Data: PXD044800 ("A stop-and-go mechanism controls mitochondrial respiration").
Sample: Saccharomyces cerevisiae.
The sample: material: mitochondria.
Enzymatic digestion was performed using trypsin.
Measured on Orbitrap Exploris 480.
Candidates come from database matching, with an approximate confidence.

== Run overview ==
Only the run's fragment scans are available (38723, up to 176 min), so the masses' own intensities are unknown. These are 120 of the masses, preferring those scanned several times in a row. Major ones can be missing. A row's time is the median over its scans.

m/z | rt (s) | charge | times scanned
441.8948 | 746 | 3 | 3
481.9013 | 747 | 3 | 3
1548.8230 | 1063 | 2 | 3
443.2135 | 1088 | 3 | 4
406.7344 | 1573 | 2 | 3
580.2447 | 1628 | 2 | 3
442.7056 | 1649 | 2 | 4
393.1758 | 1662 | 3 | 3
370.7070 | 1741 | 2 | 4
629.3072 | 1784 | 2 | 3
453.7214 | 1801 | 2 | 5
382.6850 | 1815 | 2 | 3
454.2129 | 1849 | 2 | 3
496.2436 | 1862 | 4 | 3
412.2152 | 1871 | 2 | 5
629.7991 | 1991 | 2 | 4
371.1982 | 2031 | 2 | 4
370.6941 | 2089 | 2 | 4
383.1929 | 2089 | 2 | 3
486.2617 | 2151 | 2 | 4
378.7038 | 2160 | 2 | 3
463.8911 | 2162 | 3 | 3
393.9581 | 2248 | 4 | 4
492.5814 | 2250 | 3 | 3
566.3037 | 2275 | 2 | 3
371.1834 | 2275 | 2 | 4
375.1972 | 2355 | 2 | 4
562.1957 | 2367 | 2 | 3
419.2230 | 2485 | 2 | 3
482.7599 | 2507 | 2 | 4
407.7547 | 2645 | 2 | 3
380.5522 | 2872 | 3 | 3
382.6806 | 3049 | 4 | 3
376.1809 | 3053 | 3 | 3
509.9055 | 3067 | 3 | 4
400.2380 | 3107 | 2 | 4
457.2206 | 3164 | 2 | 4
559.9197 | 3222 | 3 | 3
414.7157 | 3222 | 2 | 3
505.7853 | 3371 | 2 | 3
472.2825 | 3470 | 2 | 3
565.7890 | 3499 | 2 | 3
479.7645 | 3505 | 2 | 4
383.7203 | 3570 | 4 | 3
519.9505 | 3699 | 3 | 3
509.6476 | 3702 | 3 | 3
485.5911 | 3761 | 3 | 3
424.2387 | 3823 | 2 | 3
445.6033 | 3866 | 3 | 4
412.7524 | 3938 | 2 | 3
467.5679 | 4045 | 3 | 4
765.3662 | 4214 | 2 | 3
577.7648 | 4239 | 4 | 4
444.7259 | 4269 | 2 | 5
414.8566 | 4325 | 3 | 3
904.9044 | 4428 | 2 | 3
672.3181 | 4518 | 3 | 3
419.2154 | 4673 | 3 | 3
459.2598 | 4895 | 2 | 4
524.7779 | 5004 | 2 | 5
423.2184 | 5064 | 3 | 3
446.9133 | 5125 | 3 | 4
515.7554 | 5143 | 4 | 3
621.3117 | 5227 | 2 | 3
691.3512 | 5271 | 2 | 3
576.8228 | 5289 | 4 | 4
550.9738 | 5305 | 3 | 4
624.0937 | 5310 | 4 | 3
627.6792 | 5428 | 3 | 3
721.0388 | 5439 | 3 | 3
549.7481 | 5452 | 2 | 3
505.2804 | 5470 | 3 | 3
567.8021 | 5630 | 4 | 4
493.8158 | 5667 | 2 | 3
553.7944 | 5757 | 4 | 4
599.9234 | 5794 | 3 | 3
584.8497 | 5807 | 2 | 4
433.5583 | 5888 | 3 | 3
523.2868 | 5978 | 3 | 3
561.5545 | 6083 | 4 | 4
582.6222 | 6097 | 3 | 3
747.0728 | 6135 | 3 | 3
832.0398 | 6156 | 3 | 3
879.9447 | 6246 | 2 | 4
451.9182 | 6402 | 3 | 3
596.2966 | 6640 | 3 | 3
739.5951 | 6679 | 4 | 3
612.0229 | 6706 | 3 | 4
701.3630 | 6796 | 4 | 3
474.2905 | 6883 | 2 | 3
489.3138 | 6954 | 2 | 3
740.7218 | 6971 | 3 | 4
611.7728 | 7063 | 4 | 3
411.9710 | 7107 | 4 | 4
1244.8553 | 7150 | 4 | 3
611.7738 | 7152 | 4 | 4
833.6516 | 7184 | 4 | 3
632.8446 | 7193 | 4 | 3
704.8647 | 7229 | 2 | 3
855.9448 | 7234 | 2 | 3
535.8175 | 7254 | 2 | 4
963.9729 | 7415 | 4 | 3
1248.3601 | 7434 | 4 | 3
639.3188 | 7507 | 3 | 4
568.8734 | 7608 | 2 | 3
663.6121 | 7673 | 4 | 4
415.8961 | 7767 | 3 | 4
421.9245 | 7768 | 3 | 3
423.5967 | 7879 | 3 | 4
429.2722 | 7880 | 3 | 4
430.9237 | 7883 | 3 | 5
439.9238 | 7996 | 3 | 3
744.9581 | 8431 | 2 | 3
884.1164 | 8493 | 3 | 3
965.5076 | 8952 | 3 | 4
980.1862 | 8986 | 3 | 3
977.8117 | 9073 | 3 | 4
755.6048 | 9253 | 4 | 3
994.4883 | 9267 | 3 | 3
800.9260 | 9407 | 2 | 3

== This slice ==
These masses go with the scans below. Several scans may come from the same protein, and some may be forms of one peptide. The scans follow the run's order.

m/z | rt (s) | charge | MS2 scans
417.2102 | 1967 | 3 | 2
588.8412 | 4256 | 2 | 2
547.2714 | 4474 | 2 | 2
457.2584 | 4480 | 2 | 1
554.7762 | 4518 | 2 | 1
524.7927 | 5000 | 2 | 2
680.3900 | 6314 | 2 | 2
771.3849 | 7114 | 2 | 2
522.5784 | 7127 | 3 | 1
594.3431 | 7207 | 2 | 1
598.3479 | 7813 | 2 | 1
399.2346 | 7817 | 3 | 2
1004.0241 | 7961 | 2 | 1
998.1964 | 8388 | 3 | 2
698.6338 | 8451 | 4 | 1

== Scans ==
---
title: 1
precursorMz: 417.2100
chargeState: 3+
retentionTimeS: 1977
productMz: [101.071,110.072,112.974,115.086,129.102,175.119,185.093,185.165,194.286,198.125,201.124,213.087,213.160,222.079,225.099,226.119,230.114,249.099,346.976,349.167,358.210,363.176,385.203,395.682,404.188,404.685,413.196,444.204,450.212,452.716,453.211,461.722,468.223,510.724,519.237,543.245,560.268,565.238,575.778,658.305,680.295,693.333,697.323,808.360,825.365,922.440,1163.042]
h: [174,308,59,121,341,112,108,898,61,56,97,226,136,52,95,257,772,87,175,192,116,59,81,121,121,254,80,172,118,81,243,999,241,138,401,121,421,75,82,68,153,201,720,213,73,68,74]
Peaks accounted for: 101.07 = imm(Q), 110.07 = imm(H), 185.17 = a2, 198.13 = internal PQ-CO, 213.09 = y2-NH3, 213.16 = b2, 225.10 = internal HS, 226.12 = internal PQ, 230.11 = y2, 349.17 = y6²⁺, 358.21 = y3, 363.18 = internal PQH, 404.19 = y7-H2O²⁺, 404.69 = y7-NH3²⁺, 413.20 = y7²⁺, 450.21 = internal PQHS, 452.72 = y8-H2O²⁺, 453.21 = y8-NH3²⁺, 461.72 = y8²⁺, 468.22 = internal HSDK, 510.72 = y9-NH3²⁺, 519.24 = y9²⁺, 543.25 = y5-NH3, 560.27 = y5, 565.24 = internal PQHSD, 575.78 = y10²⁺, 680.30 = y6-NH3, 693.33 = internal PQHSDK, 697.32 = y6, 808.36 = y7-NH3, 922.44 = y8
Suggested sequence: VIDPQHSDKPN, firm
Source protein: Rotenone-insensitive NADH-ubiquinone oxidoreductase, mitochondrial (NDI1, P32340)

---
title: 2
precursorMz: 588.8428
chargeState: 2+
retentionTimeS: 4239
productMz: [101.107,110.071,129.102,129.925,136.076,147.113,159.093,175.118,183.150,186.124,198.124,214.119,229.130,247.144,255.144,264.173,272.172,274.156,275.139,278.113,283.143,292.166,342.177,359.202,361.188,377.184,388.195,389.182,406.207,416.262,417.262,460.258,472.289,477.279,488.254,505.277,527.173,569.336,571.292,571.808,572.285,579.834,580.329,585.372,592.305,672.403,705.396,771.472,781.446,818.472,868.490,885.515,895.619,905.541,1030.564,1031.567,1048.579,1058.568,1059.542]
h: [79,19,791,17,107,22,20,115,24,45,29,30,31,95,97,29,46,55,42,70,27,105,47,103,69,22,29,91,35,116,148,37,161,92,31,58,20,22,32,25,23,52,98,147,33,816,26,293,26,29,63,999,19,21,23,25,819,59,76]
Peaks accounted for: 101.11 = a1, 136.08 = imm(Y), 175.12 = y1, 186.12 = internal NV-CO, 214.12 = internal NV, 255.14 = y2-NH3, 264.17 = a2, 272.17 = y2, 274.16 = b2-H2O, 275.14 = b2-NH3, 278.11 = internal YN, 292.17 = b2, 342.18 = y3-NH3, 359.20 = y3, 377.18 = internal YNV, 388.20 = b3-H2O, 389.18 = b3-NH3, 406.21 = b3, 472.29 = y4, 477.28 = a4, 488.25 = b4-NH3, 505.28 = b4, 579.83 = p-H2O²⁺, 580.33 = p-NH3²⁺, 585.37 = y5, 592.31 = b5, 672.40 = y6, 705.40 = b6, 771.47 = y7, 818.47 = b7, 868.49 = y8-NH3, 885.52 = y8, 1030.56 = y9-H2O, 1031.57 = y9-H2O 13C, 1048.58 = y9
Suggested sequence: KYNVSIISPR, firm
Source protein: Rotenone-insensitive NADH-ubiquinone oxidoreductase, mitochondrial (NDI1, P32340)

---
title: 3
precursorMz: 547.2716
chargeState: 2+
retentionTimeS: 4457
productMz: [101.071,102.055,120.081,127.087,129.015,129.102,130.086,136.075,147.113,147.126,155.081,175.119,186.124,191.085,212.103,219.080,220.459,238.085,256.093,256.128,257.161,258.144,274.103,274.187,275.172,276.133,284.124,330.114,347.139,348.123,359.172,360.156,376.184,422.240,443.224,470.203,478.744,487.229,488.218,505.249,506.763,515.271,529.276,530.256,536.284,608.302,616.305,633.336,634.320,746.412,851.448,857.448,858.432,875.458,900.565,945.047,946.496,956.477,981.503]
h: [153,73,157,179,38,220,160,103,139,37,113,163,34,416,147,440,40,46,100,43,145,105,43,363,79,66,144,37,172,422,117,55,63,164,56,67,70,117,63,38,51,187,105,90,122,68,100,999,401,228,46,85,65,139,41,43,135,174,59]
Peaks accounted for: 101.07 = imm(Q), 120.08 = imm(F), 129.10 = y1-H2O, 130.09 = y1-NH3, 147.11 = y1, 155.08 = b2-CH4SO, 191.09 = a2, 212.10 = internal PN, 219.08 = b2, 257.16 = y2-H2O, 258.14 = y2-NH3, 275.17 = y2, 276.13 = internal FQ, 284.12 = b3-CH4SO, 330.11 = b3-H2O, 348.12 = b3, 359.17 = internal PNF, 422.24 = y3, 487.23 = internal PNFQ, 515.27 = p-CH4SO²⁺, 536.28 = y4, 608.30 = b6-CH4SO, 616.31 = y5-NH3, 633.34 = y5, 746.41 = y6, 858.43 = y7-NH3, 875.46 = y7, 946.50 = y8
Suggested sequence: M(+15.99)AQ(+0.98)IPNFQK, firm
Source protein: Rotenone-insensitive NADH-ubiquinone oxidoreductase, mitochondrial (NDI1, P32340)

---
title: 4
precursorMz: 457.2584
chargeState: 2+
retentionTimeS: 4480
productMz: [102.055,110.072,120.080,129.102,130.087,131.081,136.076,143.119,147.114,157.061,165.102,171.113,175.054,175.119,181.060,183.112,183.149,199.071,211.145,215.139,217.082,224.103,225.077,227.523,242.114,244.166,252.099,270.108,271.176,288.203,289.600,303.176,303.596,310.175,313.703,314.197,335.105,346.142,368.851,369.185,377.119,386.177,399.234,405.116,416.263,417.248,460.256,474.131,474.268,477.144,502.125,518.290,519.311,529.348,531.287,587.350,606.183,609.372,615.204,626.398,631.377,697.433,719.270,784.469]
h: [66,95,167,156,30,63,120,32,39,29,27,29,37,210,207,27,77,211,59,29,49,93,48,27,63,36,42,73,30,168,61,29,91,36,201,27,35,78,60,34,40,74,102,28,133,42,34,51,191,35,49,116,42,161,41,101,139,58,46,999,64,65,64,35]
Peaks accounted for: 102.06 = a1, 175.12 = y1, 183.15 = internal PL-CO, 199.07 = b2-H2O, 211.15 = internal PL, 217.08 = b2, 270.11 = b3-H2O, 303.18 = y2, 313.70 = y5²⁺, 399.23 = y3-NH3, 416.26 = y3, 529.35 = y4, 609.37 = y5-NH3, 626.40 = y5, 697.43 = y6, 784.47 = y7
Suggested sequence: (+42.01)-SSAPLLQR, firm
Source protein: Vacuolar transporter chaperone complex subunit 1 (VTC1, P40046)

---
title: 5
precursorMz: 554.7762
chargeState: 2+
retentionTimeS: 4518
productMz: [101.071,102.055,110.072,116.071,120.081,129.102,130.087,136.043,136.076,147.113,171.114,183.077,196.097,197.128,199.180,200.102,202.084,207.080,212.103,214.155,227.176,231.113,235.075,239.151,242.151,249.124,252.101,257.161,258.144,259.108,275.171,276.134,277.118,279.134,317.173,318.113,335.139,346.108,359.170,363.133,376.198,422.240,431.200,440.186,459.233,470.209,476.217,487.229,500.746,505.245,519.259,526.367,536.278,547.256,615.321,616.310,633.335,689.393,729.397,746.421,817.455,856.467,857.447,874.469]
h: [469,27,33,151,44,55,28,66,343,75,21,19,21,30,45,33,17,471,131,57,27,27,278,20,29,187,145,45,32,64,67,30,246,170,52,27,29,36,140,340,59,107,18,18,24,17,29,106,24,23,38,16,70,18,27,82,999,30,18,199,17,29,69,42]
Against scan 3, the neutral mass is about 15.01 Da heavier. Recurring here: scan 3's y1, y2, y3, y4, y5 and y6. Shifted by that mass: that scan's b3 to 363.13.
Peaks accounted for: 101.07 = imm(Q), 120.08 = imm(F), 129.10 = y1-H2O, 130.09 = y1-NH3, 136.04 = a1, 147.11 = y1, 200.10 = internal AQ, 207.08 = a2, 212.10 = internal PN, 214.16 = internal QI-CO, 235.08 = b2, 242.15 = internal QI, 257.16 = y2-H2O, 258.14 = y2-NH3, 275.17 = y2, 276.13 = internal FQ, 317.17 = y5²⁺, 335.14 = a3, 346.11 = b3-NH3, 359.17 = internal PNF, 363.13 = b3, 422.24 = y3, 476.22 = b4, 487.23 = internal PNFQ, 519.26 = y4-NH3, 536.28 = y4, 616.31 = y5-NH3, 633.34 = y5, 729.40 = y6-NH3, 746.42 = y6, 857.45 = y7-NH3
Suggested sequence: M(+31.99)AQIPNFQK, good
Source protein: Rotenone-insensitive NADH-ubiquinone oxidoreductase, mitochondrial (NDI1, P32340)

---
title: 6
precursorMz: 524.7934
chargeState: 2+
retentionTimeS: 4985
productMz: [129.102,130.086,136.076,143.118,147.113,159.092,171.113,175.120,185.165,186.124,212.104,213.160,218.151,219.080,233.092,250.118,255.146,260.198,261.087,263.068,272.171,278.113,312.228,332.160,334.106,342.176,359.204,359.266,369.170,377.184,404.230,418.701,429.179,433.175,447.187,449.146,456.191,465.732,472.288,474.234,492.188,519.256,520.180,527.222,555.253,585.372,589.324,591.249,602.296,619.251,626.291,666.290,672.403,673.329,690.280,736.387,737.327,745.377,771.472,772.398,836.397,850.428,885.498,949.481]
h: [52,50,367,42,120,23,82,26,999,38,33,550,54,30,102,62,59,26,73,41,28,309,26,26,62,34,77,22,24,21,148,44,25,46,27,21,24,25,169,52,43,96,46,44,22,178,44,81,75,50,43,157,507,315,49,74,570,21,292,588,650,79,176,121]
Against scan 2, the neutral mass is about 128.10 Da lighter. Recurring here: that scan's y1, y2, y3, y4, y5, y6 and y7. Shifted by that mass: that scan's b3 to 278.11 (b2 here), b4 to 377.18 (b3 here).
Peaks accounted for: 136.08 = imm(Y), 175.12 = y1, 250.12 = a2, 255.15 = y2-NH3, 261.09 = b2-NH3, 272.17 = y2, 278.11 = b2, 342.18 = y3-NH3, 359.20 = y3, 377.18 = b3, 447.19 = b4-NH3, 472.29 = y4, 585.37 = y5, 672.40 = y6, 771.47 = y7
Suggested sequence: YNVSIISPR, firm
Source protein: Rotenone-insensitive NADH-ubiquinone oxidoreductase, mitochondrial (NDI1, P32340)
Probable co-eluting peptide: VLVAM(+15.99)DWAK (2+), giving 147.11 = y1, 213.16 = b2, 218.15 = y2, 312.23 = b3, 404.23 = y3, 519.26 = y4, 666.29 = y5, 737.33 = y6, 836.40 = y7, 949.48 = y8

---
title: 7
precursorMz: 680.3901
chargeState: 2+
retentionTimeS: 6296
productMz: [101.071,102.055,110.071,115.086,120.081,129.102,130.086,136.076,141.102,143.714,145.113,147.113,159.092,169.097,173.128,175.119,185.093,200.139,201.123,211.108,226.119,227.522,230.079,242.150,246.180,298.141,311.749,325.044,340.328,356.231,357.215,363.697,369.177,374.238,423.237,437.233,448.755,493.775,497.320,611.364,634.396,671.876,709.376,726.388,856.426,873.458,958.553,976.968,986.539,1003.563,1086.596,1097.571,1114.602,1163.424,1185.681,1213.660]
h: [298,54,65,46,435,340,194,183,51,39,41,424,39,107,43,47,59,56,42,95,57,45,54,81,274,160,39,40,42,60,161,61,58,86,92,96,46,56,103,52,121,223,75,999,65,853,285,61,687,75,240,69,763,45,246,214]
Peaks accounted for: 101.07 = imm(Q), 120.08 = imm(F), 129.10 = y1-H2O, 130.09 = y1-NH3, 147.11 = y1, 230.08 = internal ND, 242.15 = internal LQ, 246.18 = y2, 356.23 = y3-H2O, 357.22 = y3-NH3, 363.70 = b7²⁺, 374.24 = y3, 437.23 = b8²⁺, 493.78 = b9²⁺, 497.32 = b5, 611.36 = b6, 634.40 = y5, 671.88 = p-NH3²⁺, 726.39 = b7, 856.43 = b8-NH3, 873.46 = b8, 958.55 = a9, 986.54 = b9, 1097.57 = b10-NH3, 1114.60 = b10, 1185.68 = a11, 1213.66 = b11
Suggested sequence: RGLAVNDFLQVK, firm
Source protein: Rotenone-insensitive NADH-ubiquinone oxidoreductase, mitochondrial (NDI1, P32340)

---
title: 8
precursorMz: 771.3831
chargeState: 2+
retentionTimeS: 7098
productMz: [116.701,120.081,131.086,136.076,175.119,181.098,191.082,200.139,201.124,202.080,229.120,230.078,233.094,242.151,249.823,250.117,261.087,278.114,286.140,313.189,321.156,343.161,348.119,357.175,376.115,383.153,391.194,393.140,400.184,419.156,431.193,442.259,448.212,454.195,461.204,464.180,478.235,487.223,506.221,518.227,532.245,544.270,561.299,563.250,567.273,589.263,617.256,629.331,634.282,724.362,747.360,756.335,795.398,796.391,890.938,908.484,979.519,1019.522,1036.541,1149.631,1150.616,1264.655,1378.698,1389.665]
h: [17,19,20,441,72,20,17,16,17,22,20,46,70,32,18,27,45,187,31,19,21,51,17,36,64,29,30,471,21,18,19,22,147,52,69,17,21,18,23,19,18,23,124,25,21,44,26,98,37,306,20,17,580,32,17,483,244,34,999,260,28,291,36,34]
Peaks accounted for: 136.08 = imm(Y), 175.12 = y1, 201.12 = internal DL-CO, 202.08 = internal ND-CO, 229.12 = internal DL, 230.08 = internal ND, 242.15 = internal LGA, 250.12 = a2, 261.09 = b2-NH3, 278.11 = b2, 286.14 = internal DLG, 313.19 = internal GALA, 343.16 = internal NDL, 357.18 = internal DLGA, 376.12 = b3-NH3, 391.19 = y3, 393.14 = b3, 400.18 = internal NDLG, 431.19 = y4-NH3, 448.21 = y4, 506.22 = b4, 544.27 = y5-NH3, 561.30 = y5, 563.25 = b5, 617.26 = b6-NH3, 634.28 = b6, 724.36 = y6, 747.36 = b7, 795.40 = y7, 908.48 = y8, 979.52 = y9, 1019.52 = y10-NH3, 1036.54 = y10, 1149.63 = y11, 1264.66 = y12, 1378.70 = y13
Suggested sequence: YNDLGALAYLGSER, firm
Source protein: Rotenone-insensitive NADH-ubiquinone oxidoreductase, mitochondrial (NDI1, P32340)

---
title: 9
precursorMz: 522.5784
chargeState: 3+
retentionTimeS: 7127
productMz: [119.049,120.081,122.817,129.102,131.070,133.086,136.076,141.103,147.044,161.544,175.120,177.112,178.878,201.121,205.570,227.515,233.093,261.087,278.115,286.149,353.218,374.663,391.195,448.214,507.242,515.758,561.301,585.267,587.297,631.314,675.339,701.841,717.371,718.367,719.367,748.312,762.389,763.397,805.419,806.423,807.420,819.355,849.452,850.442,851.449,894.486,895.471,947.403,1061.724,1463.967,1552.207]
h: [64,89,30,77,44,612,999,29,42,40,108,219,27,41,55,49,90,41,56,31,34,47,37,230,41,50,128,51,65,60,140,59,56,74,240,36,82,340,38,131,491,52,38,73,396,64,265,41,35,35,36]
Peaks accounted for: nothing assigned
Suggested sequence: unassigned

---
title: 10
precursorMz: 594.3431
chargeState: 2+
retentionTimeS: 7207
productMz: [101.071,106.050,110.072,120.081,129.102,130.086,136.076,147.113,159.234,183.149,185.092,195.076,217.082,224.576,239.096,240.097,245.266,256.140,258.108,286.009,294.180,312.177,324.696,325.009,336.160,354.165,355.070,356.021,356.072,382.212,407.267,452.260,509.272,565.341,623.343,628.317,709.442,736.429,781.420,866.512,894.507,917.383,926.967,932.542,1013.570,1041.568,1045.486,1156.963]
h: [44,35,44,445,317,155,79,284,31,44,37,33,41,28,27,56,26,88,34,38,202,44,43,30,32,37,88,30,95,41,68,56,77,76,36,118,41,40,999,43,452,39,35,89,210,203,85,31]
Peaks accounted for: 120.08 = imm(F), 129.10 = y1-H2O, 130.09 = y1-NH3, 147.11 = y1, 217.08 = internal TD, 256.14 = b2, 294.18 = y2, 312.18 = y5²⁺, 324.70 = b6-H2O²⁺, 336.16 = b3-NH3, 382.21 = b7-H2O²⁺, 407.27 = y3, 452.26 = b4, 565.34 = b5, 623.34 = y5, 736.43 = y6, 781.42 = b7, 866.51 = a8, 894.51 = b8, 932.54 = y8, 1041.57 = b9
Suggested sequence: (+27.99)-ARPVITDLFK, fair
Source protein: Rotenone-insensitive NADH-ubiquinone oxidoreductase, mitochondrial (NDI1, P32340), if the peptide is right

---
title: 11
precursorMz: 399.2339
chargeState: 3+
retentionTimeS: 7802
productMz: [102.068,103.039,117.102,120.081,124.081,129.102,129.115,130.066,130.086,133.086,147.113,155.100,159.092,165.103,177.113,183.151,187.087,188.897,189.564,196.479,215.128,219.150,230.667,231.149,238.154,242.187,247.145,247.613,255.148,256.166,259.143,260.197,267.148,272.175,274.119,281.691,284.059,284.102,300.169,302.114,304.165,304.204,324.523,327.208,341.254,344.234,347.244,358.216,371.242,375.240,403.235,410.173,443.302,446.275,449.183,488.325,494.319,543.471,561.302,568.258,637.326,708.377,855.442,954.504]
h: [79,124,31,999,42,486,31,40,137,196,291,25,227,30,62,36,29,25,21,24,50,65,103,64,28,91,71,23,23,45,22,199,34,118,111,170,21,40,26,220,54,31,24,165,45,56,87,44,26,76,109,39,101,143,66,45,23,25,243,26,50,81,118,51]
Peaks accounted for: 120.08 = imm(F), 129.10 = y1-H2O, 130.09 = y1-NH3, 147.11 = y1, 159.09 = imm(W), 215.13 = y3-NH3²⁺, 219.15 = internal VF-CO, 242.19 = b2, 247.15 = internal VF, 260.20 = y2, 272.18 = internal WI-CO, 274.12 = internal DW-CO, 300.17 = internal WI, 302.11 = internal DW, 341.25 = b3, 375.24 = internal KVF, 410.17 = internal FFD, 446.28 = y3, 449.18 = internal FDW, 488.33 = b4, 561.30 = y4, 708.38 = y5, 855.44 = y6, 954.50 = y7
Suggested sequence: LKVFFDWIK, firm
Source protein: Rotenone-insensitive NADH-ubiquinone oxidoreductase, mitochondrial (NDI1, P32340)

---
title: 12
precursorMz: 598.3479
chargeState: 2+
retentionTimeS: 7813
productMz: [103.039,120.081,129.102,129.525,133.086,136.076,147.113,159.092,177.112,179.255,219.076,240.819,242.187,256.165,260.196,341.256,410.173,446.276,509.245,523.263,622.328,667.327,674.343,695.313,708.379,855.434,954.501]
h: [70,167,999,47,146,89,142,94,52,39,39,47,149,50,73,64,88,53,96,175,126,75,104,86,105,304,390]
The same neutral mass as scan 11, at another charge and at about the same time. The peaks in common include that scan's b2, b3, y1, y2, y3, y5, y6 and y7.
Peaks accounted for: 120.08 = imm(F), 129.10 = y1-H2O, 147.11 = y1, 159.09 = imm(W), 242.19 = b2, 260.20 = y2, 341.26 = b3, 410.17 = internal FFD, 446.28 = y3, 708.38 = y5, 855.43 = y6, 954.50 = y7
Suggested sequence: LKVFFDWIK, firm
Source protein: Rotenone-insensitive NADH-ubiquinone oxidoreductase, mitochondrial (NDI1, P32340)

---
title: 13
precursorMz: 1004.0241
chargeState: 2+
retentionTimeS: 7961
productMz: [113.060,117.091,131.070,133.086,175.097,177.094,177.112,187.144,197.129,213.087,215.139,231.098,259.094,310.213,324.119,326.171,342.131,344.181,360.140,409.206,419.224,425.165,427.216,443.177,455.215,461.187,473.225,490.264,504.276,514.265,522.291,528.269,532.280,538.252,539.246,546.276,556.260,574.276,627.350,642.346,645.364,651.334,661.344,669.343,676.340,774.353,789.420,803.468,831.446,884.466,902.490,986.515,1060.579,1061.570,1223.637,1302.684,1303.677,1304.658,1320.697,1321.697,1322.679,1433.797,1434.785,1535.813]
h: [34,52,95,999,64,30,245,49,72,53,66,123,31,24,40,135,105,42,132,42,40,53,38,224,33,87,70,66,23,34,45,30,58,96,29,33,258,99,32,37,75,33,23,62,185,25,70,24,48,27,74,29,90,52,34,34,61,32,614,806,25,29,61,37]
Peaks accounted for: 187.14 = a2, 197.13 = b2-H2O, 215.14 = b2, 326.17 = b3-H2O, 342.13 = internal TEE-H2O, 344.18 = b3, 360.14 = internal TEE, 419.22 = y4, 455.22 = b4-H2O, 461.19 = internal TEET, 473.23 = b4, 490.26 = y5, 532.28 = internal PYGTL, 546.28 = a5, 556.26 = b5-H2O, 574.28 = b5, 645.36 = internal PYGTLI, 669.34 = b6-H2O, 676.34 = y6, 789.42 = y7, 1060.58 = y10, 1223.64 = y11, 1302.68 = y12-H2O, 1303.68 = y12-NH3, 1320.70 = y12, 1321.70 = y12 13C, 1433.80 = y13
Suggested sequence: ITEETIPYGTLIWATGNK, firm
Source protein: Rotenone-insensitive NADH-ubiquinone oxidoreductase, mitochondrial (NDI1, P32340)

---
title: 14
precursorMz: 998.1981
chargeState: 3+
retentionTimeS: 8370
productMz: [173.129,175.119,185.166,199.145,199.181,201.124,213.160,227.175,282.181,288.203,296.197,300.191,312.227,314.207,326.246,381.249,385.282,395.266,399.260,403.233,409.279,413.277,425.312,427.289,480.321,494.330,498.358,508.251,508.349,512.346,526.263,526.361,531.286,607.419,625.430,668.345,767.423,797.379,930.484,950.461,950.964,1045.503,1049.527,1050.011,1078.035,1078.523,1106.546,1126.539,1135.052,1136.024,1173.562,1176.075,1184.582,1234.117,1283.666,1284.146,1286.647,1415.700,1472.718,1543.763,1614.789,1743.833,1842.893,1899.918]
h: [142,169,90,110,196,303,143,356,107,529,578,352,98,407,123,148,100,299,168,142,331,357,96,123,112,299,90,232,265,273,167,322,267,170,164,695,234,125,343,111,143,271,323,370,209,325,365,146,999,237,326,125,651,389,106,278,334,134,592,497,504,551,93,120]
Peaks accounted for: 173.13 = internal LS-CO, 175.12 = y1, 185.17 = internal IV-CO, 199.15 = internal VV, 199.18 = a2, 201.12 = internal LS, 213.16 = internal IV, 227.18 = b2, 282.18 = internal SIV-H2O, 288.20 = y2, 296.20 = b3-H2O, 300.19 = internal SIV, 312.23 = internal IVV, 314.21 = b3, 399.26 = internal SIVV, 403.23 = y3, 409.28 = b4-H2O, 413.28 = internal LSIV, 427.29 = b4, 508.35 = b5-H2O, 526.36 = b5, 531.29 = y4, 607.42 = b6-H2O, 625.43 = b6, 668.35 = y5, 767.42 = y6, 930.48 = y7, 950.46 = y17²⁺, 950.96 = y17²⁺ 13C, 1045.50 = y8, 1049.53 = y19²⁺, 1078.04 = y20²⁺, 1106.55 = y21²⁺, 1126.54 = y22-NH3²⁺, 1135.05 = y22²⁺, 1173.56 = y9, 1176.08 = y23-NH3²⁺, 1184.58 = y23²⁺, 1234.12 = y24²⁺, 1283.67 = y25²⁺, 1286.65 = y10, 1415.70 = y11, 1472.72 = y12, 1543.76 = y13, 1614.79 = y14, 1743.83 = y15, 1842.89 = y16, 1899.92 = y17
Suggested sequence: LLSIVVVGGGPTGVEAAGELQDYVHQDLR, firm
Source protein: Rotenone-insensitive NADH-ubiquinone oxidoreductase, mitochondrial (NDI1, P32340)

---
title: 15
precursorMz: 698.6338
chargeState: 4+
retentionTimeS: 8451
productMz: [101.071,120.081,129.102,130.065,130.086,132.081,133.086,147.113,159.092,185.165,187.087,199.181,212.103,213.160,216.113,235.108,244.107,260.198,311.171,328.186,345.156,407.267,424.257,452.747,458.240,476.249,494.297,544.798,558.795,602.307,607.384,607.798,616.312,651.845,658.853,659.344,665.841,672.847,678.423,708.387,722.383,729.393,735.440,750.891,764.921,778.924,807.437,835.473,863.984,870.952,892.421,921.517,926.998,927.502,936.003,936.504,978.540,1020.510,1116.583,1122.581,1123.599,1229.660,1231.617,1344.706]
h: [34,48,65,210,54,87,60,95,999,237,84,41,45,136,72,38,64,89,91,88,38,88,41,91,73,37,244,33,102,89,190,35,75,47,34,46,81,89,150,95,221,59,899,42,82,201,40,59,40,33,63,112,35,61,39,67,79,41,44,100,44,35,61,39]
Peaks accounted for: 101.07 = imm(Q), 120.08 = imm(F), 129.10 = y1-H2O, 130.09 = y1-NH3, 147.11 = y1, 159.09 = imm(W), 185.17 = a2, 212.10 = internal PN, 213.16 = b2, 216.11 = internal GW-CO, 235.11 = internal SF, 244.11 = internal GW, 260.20 = y2, 311.17 = internal PNV, 328.19 = b3, 407.27 = y3, 424.26 = internal PNVL, 452.75 = y8-NH3²⁺, 494.30 = y4, 607.38 = y5, 607.80 = b11-NH3²⁺, 616.31 = b11²⁺, 665.84 = b12²⁺, 678.42 = y6, 722.38 = b13²⁺, 735.44 = y7, 778.92 = b14²⁺, 835.47 = b15²⁺, 863.98 = b16²⁺, 892.42 = b8, 921.52 = y8, 927.00 = b18-H2O²⁺, 927.50 = b18-NH3²⁺, 936.00 = b18²⁺, 936.50 = b18²⁺ 13C, 978.54 = y9, 1020.51 = b9, 1122.58 = y11, 1231.62 = b11
Suggested sequence: VIDPQHSDKPNVLILGSGWGAISFLK, firm
Source protein: Rotenone-insensitive NADH-ubiquinone oxidoreductase, mitochondrial (NDI1, P32340)

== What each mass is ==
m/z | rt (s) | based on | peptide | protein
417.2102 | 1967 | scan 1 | VIDPQHSDKPN | NDI1
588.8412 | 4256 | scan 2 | KYNVSIISPR | NDI1
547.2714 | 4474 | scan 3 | M(+15.99)AQ(+0.98)IPNFQK | NDI1
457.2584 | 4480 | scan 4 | (+42.01)-SSAPLLQR | VTC1
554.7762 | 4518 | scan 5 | M(+31.99)AQIPNFQK | NDI1
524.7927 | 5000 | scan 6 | YNVSIISPR | NDI1
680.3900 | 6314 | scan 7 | RGLAVNDFLQVK | NDI1
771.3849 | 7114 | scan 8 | YNDLGALAYLGSER | NDI1
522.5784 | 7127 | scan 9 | unknown | -
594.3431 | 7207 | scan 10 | (+27.99)-ARPVITDLFK (uncertain) | NDI1, if the peptide is right
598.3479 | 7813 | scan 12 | LKVFFDWIK | NDI1
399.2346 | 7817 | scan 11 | LKVFFDWIK | NDI1
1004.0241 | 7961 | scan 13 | ITEETIPYGTLIWATGNK | NDI1
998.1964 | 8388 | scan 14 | LLSIVVVGGGPTGVEAAGELQDYVHQDLR | NDI1
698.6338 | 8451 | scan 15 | VIDPQHSDKPNVLILGSGWGAISFLK | NDI1

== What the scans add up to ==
- Scans 1, 2, 3, 5, 6, 7, 8, 11, 12, 13, 14 and 15: 10 peptides of Rotenone-insensitive NADH-ubiquinone oxidoreductase, mitochondrial (NDI1, P32340). These scans cover residues 45-70, 76-85, 228-256, 325-342, 362-373, 410-418, 441-454 and 493-501 of its 513 residues. Scan 10 may belong here too.